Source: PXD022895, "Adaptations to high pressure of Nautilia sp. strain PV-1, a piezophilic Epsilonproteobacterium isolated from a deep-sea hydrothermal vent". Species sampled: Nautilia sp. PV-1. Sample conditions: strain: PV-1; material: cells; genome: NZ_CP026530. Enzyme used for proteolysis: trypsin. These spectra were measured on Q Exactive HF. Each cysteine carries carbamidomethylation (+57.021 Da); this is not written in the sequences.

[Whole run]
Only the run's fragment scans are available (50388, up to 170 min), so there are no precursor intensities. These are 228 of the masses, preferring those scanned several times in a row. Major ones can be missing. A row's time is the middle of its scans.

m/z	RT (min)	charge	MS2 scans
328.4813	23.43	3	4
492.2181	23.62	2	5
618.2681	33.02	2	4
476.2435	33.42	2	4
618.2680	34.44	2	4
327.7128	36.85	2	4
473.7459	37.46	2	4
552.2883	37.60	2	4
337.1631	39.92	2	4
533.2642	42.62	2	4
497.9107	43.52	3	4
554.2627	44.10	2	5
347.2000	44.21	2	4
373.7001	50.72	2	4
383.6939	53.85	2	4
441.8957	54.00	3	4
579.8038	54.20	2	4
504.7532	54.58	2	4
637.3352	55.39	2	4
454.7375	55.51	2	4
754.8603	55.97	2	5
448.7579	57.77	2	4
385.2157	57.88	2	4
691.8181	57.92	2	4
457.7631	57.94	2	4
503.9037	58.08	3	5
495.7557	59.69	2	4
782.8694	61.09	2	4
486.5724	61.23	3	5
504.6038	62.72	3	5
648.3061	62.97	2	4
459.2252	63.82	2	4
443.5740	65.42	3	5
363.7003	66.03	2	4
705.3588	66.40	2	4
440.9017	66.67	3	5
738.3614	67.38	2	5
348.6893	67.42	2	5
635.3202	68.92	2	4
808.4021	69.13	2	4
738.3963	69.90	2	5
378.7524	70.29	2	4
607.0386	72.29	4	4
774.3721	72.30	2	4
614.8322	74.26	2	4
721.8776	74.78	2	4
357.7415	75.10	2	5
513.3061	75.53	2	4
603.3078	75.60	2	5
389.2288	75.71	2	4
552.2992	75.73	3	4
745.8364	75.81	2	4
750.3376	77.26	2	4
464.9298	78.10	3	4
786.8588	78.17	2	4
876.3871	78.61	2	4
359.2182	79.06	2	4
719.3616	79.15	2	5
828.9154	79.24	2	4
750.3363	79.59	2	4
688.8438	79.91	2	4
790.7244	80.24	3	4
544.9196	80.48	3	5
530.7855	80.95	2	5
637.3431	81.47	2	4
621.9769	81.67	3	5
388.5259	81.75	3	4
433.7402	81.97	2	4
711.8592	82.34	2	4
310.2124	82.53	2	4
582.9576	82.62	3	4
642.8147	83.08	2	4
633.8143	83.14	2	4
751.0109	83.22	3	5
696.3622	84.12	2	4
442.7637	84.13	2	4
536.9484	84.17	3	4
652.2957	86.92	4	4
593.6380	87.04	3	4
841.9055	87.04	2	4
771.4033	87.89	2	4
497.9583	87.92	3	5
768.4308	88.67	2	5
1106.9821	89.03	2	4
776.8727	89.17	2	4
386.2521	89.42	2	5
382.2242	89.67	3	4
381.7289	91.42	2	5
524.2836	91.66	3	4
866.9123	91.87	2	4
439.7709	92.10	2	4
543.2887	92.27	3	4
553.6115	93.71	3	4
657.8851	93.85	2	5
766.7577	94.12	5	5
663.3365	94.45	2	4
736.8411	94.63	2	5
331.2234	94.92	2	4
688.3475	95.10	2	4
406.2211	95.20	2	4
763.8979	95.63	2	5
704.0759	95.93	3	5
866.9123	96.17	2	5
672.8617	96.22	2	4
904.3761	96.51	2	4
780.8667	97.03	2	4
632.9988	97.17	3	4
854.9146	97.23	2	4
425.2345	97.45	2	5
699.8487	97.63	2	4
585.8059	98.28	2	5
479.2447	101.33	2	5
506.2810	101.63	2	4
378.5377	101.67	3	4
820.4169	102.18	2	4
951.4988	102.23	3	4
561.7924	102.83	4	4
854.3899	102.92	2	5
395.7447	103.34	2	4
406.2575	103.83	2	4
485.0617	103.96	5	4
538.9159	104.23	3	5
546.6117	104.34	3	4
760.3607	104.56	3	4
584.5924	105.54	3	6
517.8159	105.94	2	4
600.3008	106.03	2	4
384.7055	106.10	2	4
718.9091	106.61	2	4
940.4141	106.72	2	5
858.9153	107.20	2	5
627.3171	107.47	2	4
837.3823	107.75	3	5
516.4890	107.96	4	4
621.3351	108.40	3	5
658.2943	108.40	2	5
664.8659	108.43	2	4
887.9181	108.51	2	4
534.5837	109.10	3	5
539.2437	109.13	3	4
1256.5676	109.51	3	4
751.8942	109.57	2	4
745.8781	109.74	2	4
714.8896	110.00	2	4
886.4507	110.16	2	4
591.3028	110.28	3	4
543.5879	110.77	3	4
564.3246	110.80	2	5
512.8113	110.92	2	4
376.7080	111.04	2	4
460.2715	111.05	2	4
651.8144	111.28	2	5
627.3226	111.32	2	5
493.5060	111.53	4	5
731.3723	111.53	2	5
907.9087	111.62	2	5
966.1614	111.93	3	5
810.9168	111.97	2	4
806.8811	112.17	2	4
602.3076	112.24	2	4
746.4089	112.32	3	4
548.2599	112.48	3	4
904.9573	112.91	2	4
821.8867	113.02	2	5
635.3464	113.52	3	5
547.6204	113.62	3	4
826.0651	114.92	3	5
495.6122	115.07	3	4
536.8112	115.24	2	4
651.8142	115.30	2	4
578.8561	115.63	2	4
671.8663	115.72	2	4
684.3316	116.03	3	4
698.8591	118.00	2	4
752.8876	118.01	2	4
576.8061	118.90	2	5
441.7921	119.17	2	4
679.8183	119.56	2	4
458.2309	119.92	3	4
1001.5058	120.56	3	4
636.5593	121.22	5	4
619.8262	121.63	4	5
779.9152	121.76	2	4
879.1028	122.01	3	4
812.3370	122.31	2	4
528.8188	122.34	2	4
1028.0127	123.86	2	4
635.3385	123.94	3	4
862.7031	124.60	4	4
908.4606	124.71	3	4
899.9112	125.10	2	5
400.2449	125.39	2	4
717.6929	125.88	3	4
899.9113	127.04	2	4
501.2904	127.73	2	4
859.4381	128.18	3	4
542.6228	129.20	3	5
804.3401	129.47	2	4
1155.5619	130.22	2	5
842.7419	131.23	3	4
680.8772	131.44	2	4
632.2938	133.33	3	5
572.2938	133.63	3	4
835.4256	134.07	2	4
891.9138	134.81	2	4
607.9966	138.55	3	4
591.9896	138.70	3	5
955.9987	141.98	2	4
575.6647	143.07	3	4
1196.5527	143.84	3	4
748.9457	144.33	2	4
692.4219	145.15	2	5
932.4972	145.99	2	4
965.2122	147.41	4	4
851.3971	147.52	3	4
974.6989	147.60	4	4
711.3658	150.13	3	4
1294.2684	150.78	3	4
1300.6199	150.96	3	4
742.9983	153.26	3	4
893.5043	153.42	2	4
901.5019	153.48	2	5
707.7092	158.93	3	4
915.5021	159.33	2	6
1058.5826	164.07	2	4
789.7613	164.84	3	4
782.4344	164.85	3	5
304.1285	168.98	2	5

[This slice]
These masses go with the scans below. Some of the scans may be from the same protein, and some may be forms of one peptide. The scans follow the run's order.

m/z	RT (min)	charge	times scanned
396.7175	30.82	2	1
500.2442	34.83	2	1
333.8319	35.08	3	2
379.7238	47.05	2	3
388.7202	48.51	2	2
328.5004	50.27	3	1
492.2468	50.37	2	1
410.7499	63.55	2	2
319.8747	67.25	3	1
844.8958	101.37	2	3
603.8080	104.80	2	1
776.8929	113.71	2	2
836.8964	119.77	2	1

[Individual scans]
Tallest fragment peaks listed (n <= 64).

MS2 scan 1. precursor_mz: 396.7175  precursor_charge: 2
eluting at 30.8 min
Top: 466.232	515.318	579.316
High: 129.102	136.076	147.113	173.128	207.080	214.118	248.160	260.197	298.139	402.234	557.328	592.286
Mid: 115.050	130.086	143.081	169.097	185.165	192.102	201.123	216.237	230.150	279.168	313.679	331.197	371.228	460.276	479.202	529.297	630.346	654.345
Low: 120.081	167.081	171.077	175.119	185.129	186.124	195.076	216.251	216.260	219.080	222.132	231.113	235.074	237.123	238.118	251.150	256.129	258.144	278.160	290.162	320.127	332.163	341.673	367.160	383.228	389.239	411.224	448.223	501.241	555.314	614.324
Putative IDs: {"GGVIAM[+15.9949]TK": "98%"}
Peaks accounted for: 115.05 b2, 129.10 y1-H2O, 130.09 y1-NH3, 147.11 y1, 186.12 a3, 214.12 b3, 230.15 y2-H2O, 248.16 y2, 290.16 y5++, 320.13 internal AM[+15.9949]T, 331.20 y3-CH4SO, 332.16 internal IAM[+15.9949], 402.23 y4-CH4SO, 448.22 y4-H2O, 466.23 y4, 515.32 y5-CH4SO, 579.32 y5

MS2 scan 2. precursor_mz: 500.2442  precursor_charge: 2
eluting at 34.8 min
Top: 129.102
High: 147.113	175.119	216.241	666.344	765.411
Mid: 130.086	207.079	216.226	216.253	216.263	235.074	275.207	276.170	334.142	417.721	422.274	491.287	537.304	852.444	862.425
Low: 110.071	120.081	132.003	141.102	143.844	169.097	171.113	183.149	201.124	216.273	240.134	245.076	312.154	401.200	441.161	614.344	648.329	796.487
Putative IDs: {"M[+15.9949]SVEDFKK": "99%"}
Peaks accounted for: 120.08 immonium F, 129.10 y1-H2O, 130.09 y1-NH3, 147.11 y1, 207.08 a2, 235.07 b2, 245.08 internal ED, 275.21 y2, 276.17 internal FK, 334.14 b3, 417.72 y7-H2O++, 422.27 y3, 537.30 y4, 648.33 y5-H2O, 666.34 y5, 765.41 y6, 852.44 y7

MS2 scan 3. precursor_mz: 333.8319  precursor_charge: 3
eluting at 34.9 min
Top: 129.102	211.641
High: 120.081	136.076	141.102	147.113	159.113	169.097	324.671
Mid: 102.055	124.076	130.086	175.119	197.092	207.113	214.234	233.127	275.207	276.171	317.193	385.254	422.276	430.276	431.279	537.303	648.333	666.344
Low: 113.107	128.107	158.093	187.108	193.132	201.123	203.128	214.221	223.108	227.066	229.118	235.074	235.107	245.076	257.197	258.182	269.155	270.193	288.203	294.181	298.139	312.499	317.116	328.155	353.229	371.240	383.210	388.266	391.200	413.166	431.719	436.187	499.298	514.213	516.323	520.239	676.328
Same neutral mass as scan 2, in a different charge state and at about the same time. Shared peaks include that scan's b2, y1, y2, y3, y4 and y5.
Putative IDs: {"M[+15.9949]SVEDFKK": "99%"}
Peaks accounted for: 102.06 immonium E, 120.08 immonium F, 129.10 y1-H2O, 130.09 y1-NH3, 147.11 y1, 159.11 internal SV-CO, 169.10 internal SV-H2O, 187.11 internal SV, 201.12 internal VE-CO, 203.13 y3-NH3++, 211.64 y3++, 227.07 internal ED-H2O, 229.12 internal VE, 235.07 b2, 245.08 internal ED, 257.20 y2-H2O, 258.18 y2-NH3, 269.16 y4++, 275.21 y2, 276.17 internal FK, 312.50 precursor-CH4SO+++, 324.67 y5-H2O++, 328.16 precursor-NH3+++, 383.21 y6++, 391.20 internal DFK, 422.28 y3, 514.21 b5-CH4SO, 520.24 internal EDFK, 537.30 y4, 648.33 y5-H2O, 666.34 y5

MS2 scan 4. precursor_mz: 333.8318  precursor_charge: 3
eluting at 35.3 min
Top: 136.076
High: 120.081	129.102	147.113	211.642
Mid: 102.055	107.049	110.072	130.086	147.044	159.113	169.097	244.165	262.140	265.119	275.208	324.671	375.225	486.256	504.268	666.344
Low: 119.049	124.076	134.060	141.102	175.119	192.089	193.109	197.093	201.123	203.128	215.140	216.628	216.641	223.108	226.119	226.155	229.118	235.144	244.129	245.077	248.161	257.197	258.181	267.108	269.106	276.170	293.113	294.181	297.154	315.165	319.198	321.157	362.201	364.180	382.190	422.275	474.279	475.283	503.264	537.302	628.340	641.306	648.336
The same neutral mass as scan 2, at another charge and at about the same time. Recurring here: that scan's y1, y2, y3, y4 and y5.
Putative IDs: {"M[+15.9949]SVEDFKK": "99%"}
Peaks accounted for: 102.06 immonium E, 120.08 immonium F, 129.10 y1-H2O, 130.09 y1-NH3, 147.11 y1, 203.13 y3-NH3++, 211.64 y3++, 257.20 y2-H2O, 258.18 y2-NH3, 275.21 y2, 324.67 y5-H2O++, 422.28 y3, 537.30 y4, 648.34 y5-H2O, 666.34 y5

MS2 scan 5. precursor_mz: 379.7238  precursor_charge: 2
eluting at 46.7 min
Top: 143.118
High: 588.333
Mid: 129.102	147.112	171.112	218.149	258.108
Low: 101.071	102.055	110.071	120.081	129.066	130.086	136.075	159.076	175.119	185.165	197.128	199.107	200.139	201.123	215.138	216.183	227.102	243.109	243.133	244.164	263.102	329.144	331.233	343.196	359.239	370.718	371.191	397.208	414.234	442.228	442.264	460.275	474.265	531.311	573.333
Putative IDs: {"GIGAEIAK": "99%"}
Peaks accounted for: 101.07 internal GA-CO, 102.06 immonium E, 129.07 internal GA, 129.10 y1-H2O, 130.09 y1-NH3, 143.12 a2, 147.11 y1, 171.11 b2, 200.14 a3, 201.12 y2-NH3, 215.14 internal EI-CO, 218.15 y2, 243.13 internal EI, 258.11 internal GAE, 331.23 y3, 370.72 precursor-H2O++, 371.19 internal IGAE, 442.26 y4-H2O, 460.28 y4, 531.31 y5, 588.33 y6

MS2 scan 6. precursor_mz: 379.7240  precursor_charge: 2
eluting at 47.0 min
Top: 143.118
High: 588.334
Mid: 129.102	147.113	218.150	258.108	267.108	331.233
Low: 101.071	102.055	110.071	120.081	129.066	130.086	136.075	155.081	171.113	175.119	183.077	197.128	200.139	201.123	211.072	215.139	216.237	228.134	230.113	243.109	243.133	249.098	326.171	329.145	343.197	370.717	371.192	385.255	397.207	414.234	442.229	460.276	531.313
The same precursor as scan 5 and at about the same time. Recurring here: that scan's b2, y1, y2, y3, y4, y5 and y6.
Putative IDs: {"GIGAEIAK": "99%"}
Peaks accounted for: 101.07 internal GA-CO, 102.06 immonium E, 129.07 internal GA, 129.10 y1-H2O, 130.09 y1-NH3, 143.12 a2, 147.11 y1, 171.11 b2, 200.14 a3, 201.12 y2-NH3, 215.14 internal EI-CO, 218.15 y2, 228.13 b3, 243.13 internal EI, 258.11 internal GAE, 331.23 y3, 370.72 precursor-H2O++, 371.19 internal IGAE, 460.28 y4, 531.31 y5, 588.33 y6

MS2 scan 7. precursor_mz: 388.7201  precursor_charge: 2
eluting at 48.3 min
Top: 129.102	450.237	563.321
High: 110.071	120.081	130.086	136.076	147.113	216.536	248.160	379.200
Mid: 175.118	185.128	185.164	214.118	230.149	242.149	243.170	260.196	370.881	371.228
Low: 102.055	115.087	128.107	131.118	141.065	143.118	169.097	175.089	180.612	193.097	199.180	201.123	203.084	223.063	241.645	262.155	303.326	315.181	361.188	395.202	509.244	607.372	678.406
Relative to scan 1, the neutral mass is about 15.99 Da lighter. Recurring here: scan 1's b3, y1 and y2. Shifted by that mass: scan 1's y4 to 450.24, y5 to 563.32.
Putative IDs: {"GGVIAMTK": "99%"}
Peaks accounted for: 129.10 y1-H2O, 130.09 y1-NH3, 147.11 y1, 175.09 internal AM-CO, 185.13 internal IA, 203.08 internal AM, 214.12 b3, 230.15 y2-H2O, 248.16 y2, 361.19 y3-H2O, 379.20 y3, 450.24 y4, 563.32 y5

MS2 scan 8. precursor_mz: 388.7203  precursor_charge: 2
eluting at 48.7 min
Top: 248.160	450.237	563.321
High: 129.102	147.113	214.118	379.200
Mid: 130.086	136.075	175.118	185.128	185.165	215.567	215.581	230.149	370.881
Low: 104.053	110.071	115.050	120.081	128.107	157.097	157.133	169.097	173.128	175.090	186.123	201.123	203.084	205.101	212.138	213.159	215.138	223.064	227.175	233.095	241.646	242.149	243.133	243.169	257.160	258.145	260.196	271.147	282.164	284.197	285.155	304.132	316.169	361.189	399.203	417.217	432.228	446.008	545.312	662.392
Same precursor as scan 7 and at about the same time. Shared peaks include that scan's b3, y1, y2, y3, y4 and y5.
Putative IDs: {"GGVIAMTK": "99%"}
Peaks accounted for: 104.05 immonium M, 115.05 b2, 129.10 y1-H2O, 130.09 y1-NH3, 147.11 y1, 157.10 internal GV, 157.13 internal IA-CO, 175.09 internal AM-CO, 185.13 internal IA, 185.17 internal VI-CO, 186.12 a3, 203.08 internal AM, 205.10 internal MT-CO, 213.16 internal VI, 214.12 b3, 230.15 y2-H2O, 233.10 internal MT, 248.16 y2, 282.16 y5++, 284.20 internal VIA, 304.13 internal AMT, 316.17 internal IAM, 361.19 y3-H2O, 379.20 y3, 417.22 internal IAMT, 432.23 y4-H2O, 450.24 y4, 545.31 y5-H2O, 563.32 y5, 662.39 y6

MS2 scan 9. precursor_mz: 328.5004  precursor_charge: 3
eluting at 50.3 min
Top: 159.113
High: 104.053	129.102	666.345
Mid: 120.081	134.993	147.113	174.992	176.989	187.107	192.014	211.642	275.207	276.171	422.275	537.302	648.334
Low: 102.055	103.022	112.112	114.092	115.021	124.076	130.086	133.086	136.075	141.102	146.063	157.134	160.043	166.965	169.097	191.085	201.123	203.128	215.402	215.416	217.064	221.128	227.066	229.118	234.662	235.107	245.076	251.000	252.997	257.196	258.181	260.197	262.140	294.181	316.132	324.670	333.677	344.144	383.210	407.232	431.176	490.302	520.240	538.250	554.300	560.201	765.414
Compared with scan 4, the neutral mass is about 15.99 Da lighter. Shared peaks include scan 4's y1, y2, y3, y3++, y4 and y5.
Putative IDs: {"MSVEDFKK": "99%"}
Peaks accounted for: 102.06 immonium E, 104.05 immonium M, 120.08 immonium F, 129.10 y1-H2O, 130.09 y1-NH3, 147.11 y1, 191.09 a2, 203.13 y3-NH3++, 211.64 y3++, 257.20 y2-H2O, 258.18 y2-NH3, 275.21 y2, 324.67 y5-H2O++, 333.68 y5++, 344.14 internal VED, 383.21 y6++, 422.28 y3, 431.18 internal SVED, 520.24 internal EDFK, 537.30 y4, 648.33 y5-H2O, 666.35 y5, 765.41 y6

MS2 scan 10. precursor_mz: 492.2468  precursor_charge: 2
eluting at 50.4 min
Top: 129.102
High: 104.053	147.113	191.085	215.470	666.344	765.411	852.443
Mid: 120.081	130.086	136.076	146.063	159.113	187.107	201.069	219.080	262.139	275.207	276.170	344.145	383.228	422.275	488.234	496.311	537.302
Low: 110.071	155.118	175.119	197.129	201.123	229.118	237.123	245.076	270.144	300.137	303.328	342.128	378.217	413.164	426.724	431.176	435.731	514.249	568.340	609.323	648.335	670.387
The same neutral mass as scan 9, in a different charge state and at about the same time. The peaks in common include that scan's y1, y2, y3, y4, y5 and y6.
Putative IDs: {"MSVEDFKK": "99%"}
Peaks accounted for: 104.05 immonium M, 120.08 immonium F, 129.10 y1-H2O, 130.09 y1-NH3, 147.11 y1, 159.11 internal SV-CO, 187.11 internal SV, 191.09 a2, 201.07 b2-H2O, 201.12 internal VE-CO, 219.08 b2, 229.12 internal VE, 245.08 internal ED, 275.21 y2, 276.17 internal FK, 300.14 b3-H2O, 344.15 internal VED, 422.28 y3, 426.72 y7++, 431.18 internal SVED, 537.30 y4, 648.34 y5-H2O, 666.34 y5, 765.41 y6, 852.44 y7

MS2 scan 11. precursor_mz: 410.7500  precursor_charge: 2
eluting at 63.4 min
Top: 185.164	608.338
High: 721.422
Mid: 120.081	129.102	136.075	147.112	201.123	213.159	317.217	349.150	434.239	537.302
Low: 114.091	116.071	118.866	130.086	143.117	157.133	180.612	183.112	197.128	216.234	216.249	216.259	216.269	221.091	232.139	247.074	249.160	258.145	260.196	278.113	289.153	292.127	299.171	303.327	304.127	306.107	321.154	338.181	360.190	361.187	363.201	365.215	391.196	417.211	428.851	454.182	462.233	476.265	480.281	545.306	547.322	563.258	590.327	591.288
Putative IDs: {"VLAGYGLK": "99%"}
Peaks accounted for: 129.10 y1-H2O, 130.09 y1-NH3, 136.08 immonium Y, 147.11 y1, 185.16 a2, 213.16 b2, 221.09 internal GY, 260.20 y2, 278.11 internal GYG, 292.13 internal AGY, 317.22 y3, 349.15 internal AGYG, 391.20 internal GYGL, 480.28 y4, 537.30 y5, 608.34 y6, 721.42 y7

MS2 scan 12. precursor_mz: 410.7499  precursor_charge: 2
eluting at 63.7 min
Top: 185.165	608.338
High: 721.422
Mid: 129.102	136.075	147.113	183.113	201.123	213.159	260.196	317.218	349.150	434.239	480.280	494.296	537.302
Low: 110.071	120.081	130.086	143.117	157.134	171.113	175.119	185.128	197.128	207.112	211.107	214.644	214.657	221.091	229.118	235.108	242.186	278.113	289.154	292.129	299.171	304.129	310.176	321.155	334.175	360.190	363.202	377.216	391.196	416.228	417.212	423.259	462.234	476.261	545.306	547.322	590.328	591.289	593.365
Same precursor as scan 11 and at about the same time. Recurring here: scan 11's b2, y1, y2, y3, y4, y5, y6 and y7.
Putative IDs: {"VLAGYGLK": "99%"}
Peaks accounted for: 129.10 y1-H2O, 130.09 y1-NH3, 136.08 immonium Y, 143.12 internal GL-CO, 147.11 y1, 157.13 internal LA-CO, 171.11 internal GL, 185.13 internal LA, 185.17 a2, 213.16 b2, 221.09 internal GY, 242.19 y2-H2O, 260.20 y2, 278.11 internal GYG, 292.13 internal AGY, 317.22 y3, 334.18 internal YGL, 349.15 internal AGYG, 391.20 internal GYGL, 480.28 y4, 537.30 y5, 608.34 y6, 721.42 y7

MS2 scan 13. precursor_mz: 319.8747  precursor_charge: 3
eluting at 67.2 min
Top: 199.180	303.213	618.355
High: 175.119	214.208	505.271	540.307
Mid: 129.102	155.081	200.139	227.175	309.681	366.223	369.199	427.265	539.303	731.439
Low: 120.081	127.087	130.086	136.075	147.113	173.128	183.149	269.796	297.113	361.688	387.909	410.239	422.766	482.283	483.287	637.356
Putative IDs: {"ILLLSDKR": "99%"}
Peaks accounted for: 175.12 y1, 199.18 a2, 227.18 b2, 303.21 y2, 309.68 y5++, 366.22 y6++, 422.77 y7++, 505.27 y4, 618.36 y5, 731.44 y6
Likely also present: KQGIPIPGIGHR [z=4] - 369.20 y3, 427.27 b4, 482.28 y4, 539.30 y5

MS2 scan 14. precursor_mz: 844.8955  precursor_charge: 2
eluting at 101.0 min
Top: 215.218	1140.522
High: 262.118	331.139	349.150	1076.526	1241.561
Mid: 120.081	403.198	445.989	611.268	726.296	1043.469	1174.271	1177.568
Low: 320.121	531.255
Putative IDs: {"FNSVTPGFIDTDM[+15.9949]TK": "99%"}
Peaks accounted for: 120.08 immonium F, 262.12 b2, 331.14 b3-H2O, 349.15 b3, 403.20 internal TPGF, 531.26 b5-H2O, 611.27 y5, 726.30 y6, 1043.47 y9, 1076.53 y10-CH4SO, 1140.52 y10, 1177.57 y11-CH4SO, 1241.56 y11

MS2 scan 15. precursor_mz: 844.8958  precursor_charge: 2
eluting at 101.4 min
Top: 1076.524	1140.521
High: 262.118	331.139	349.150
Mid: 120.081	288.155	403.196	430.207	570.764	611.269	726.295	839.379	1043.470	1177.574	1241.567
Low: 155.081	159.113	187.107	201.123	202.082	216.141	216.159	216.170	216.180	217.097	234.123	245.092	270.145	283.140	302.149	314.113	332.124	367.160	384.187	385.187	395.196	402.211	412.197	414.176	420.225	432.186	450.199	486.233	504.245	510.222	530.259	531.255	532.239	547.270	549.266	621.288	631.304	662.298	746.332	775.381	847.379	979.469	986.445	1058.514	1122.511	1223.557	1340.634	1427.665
Same precursor as scan 14 and at about the same time. Shared peaks include scan 14's b2, b3, y5, y6, y9, y10 and y11.
Putative IDs: {"FNSVTPGFIDTDM[+15.9949]TK": "99%"}
Peaks accounted for: 120.08 immonium F, 155.08 internal PG, 159.11 internal SV-CO, 187.11 internal SV, 201.12 internal VT, 202.08 internal NS, 234.12 a2, 245.09 b2-NH3, 262.12 b2, 270.15 internal SVT-H2O, 288.16 internal SVT, 302.15 internal PGF, 331.14 b3-H2O, 332.12 b3-NH3, 349.15 b3, 395.20 y3, 403.20 internal TPGF, 430.21 b4-H2O, 510.22 y4, 530.26 internal PGFID, 531.26 b5-H2O, 532.24 b5-NH3, 547.27 y5-CH4SO, 549.27 b5, 570.76 y10++, 611.27 y5, 621.29 y11++, 631.30 internal PGFIDT, 662.30 y6-CH4SO, 726.30 y6, 775.38 y7-CH4SO, 839.38 y7, 979.47 y9-CH4SO, 986.45 y8, 1043.47 y9, 1076.52 y10-CH4SO, 1122.51 y10-H2O, 1140.52 y10, 1177.57 y11-CH4SO, 1223.56 y11-H2O, 1241.57 y11, 1340.63 y12, 1427.67 y13

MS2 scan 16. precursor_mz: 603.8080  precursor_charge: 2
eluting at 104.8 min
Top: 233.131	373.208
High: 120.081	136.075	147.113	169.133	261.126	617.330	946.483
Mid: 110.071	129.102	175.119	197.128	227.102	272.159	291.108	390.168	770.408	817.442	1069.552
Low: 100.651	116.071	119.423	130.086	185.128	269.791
Putative IDs: {"M[+15.9949]LESLPFPEK": "99%"}
Peaks accounted for: 120.08 immonium F, 129.10 y1-H2O, 130.09 y1-NH3, 147.11 y1, 197.13 b2-CH4SO, 227.10 internal PE, 233.13 a2, 261.13 b2, 373.21 y3, 390.17 b3, 617.33 y5, 770.41 b7-CH4SO, 817.44 y7, 946.48 y8

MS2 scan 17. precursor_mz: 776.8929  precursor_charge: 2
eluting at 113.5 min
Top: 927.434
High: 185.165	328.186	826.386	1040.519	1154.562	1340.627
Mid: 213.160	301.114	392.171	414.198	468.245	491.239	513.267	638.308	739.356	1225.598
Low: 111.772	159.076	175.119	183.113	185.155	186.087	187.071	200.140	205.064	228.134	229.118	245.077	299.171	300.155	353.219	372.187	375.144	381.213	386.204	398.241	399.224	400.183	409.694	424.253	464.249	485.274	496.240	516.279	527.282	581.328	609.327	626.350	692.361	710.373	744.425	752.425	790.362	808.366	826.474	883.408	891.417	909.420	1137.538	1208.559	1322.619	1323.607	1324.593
Putative IDs: {"VIDANLTSTFVGCR": "99%"}
Peaks accounted for: 159.08 internal DA-CO, 175.12 y1, 185.17 a2, 186.09 internal AN, 187.07 internal DA, 200.14 internal NL-CO, 213.16 b2, 228.13 internal NL, 229.12 internal ID, 299.17 internal ANL, 300.16 internal IDA, 301.11 internal DAN, 328.19 b3, 375.14 y3-NH3, 381.21 b4-H2O, 392.17 y3, 399.22 b4, 414.20 internal IDAN, 485.27 a5, 491.24 y4, 496.24 b5-NH3, 513.27 b5, 609.33 b6-NH3, 626.35 b6, 638.31 y5, 710.37 b7-NH3, 739.36 y6, 826.39 y7, 909.42 y8-H2O, 927.43 y8, 1040.52 y9, 1137.54 y10-NH3, 1154.56 y10, 1225.60 y11, 1322.62 y12-H2O, 1323.61 y12-NH3, 1340.63 y12

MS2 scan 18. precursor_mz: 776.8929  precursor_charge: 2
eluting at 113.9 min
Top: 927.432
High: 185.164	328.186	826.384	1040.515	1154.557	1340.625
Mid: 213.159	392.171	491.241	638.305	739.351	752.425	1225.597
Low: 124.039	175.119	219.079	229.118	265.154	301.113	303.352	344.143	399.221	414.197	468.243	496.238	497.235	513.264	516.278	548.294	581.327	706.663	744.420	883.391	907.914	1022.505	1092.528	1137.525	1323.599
Same precursor as scan 17 and at about the same time. The peaks in common include scan 17's y5, y6, y7, y8, y9, y10, y11 and y12.
Putative IDs: {"VIDANLTSTFVGCR": "99%"}
Peaks accounted for: 175.12 y1, 185.16 a2, 213.16 b2, 229.12 internal ID, 301.11 internal DAN, 328.19 b3, 392.17 y3, 399.22 b4, 414.20 internal IDAN, 491.24 y4, 496.24 b5-NH3, 513.26 b5, 638.31 y5, 739.35 y6, 826.38 y7, 927.43 y8, 1022.51 y9-H2O, 1040.52 y9, 1137.53 y10-NH3, 1154.56 y10, 1225.60 y11, 1323.60 y12-NH3, 1340.63 y12

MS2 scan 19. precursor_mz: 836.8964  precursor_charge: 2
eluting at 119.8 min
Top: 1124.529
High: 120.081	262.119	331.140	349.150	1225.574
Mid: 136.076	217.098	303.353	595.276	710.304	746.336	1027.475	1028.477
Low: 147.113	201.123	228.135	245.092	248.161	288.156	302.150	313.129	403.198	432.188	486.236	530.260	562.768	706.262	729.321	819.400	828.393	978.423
Compared with scan 14, this peptide measures about 16.00 Da lighter. Shared peaks include scan 14's b2 and b3. Moved by the same mass: scan 14's y5 to 595.28, y6 to 710.30, y9 to 1027.48, y10 to 1124.53, y11 to 1225.57.
Putative IDs: {"FNSVTPGFIDTDMTK": "99%"}
Peaks accounted for: 120.08 immonium F, 147.11 y1, 201.12 internal VT, 245.09 b2-NH3, 248.16 y2, 262.12 b2, 288.16 internal SVT, 302.15 internal PGF, 331.14 b3-H2O, 349.15 b3, 403.20 internal TPGF, 530.26 internal PGFID, 562.77 y10++, 595.28 y5, 710.30 y6, 828.39 precursor-NH3++, 1027.48 y9, 1028.48 y9 isotope, 1124.53 y10, 1225.57 y11

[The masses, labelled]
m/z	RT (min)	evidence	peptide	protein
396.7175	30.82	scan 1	GGVIAM[+15.9949]TK	fabG
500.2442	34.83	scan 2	M[+15.9949]SVEDFKK	fabG
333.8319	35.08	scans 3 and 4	M[+15.9949]SVEDFKK	fabG
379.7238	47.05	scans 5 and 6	GIGAEIAK	fabG
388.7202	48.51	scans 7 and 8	GGVIAMTK	fabG
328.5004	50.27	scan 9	MSVEDFKK	fabG
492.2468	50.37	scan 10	MSVEDFKK	fabG
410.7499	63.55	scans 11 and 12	VLAGYGLK	fabG
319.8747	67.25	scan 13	ILLLSDKR	Methyl-accepting chemotaxis protein (B9L9U4)
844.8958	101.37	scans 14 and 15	FNSVTPGFIDTDM[+15.9949]TK	fabG
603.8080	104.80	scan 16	M[+15.9949]LESLPFPEK	Methyl-accepting chemotaxis protein (B9L9U4)
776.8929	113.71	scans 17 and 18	VIDANLTSTFVGCR	fabG
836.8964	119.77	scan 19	FNSVTPGFIDTDMTK	fabG

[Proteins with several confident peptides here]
- Scans 1, 2, 3, 4, 5, 6, 7, 8, 9, 10, 11, 12, 14, 15, 17, 18 and 19: 6 peptides of 3-oxoacyl-[acyl-carrier-protein] reductase (fabG, B9L7V7, Nautilia profundicola). These scans cover residues 16-31, 102-123, 160-167 and 180-194 of its 247 residues.
- Scans 13 and 16: 2 peptides of Methyl-accepting chemotaxis protein (NAMH_1002, B9L9U4, Nautilia profundicola). These scans cover residues 34-41 and 328-337 of its 454 residues.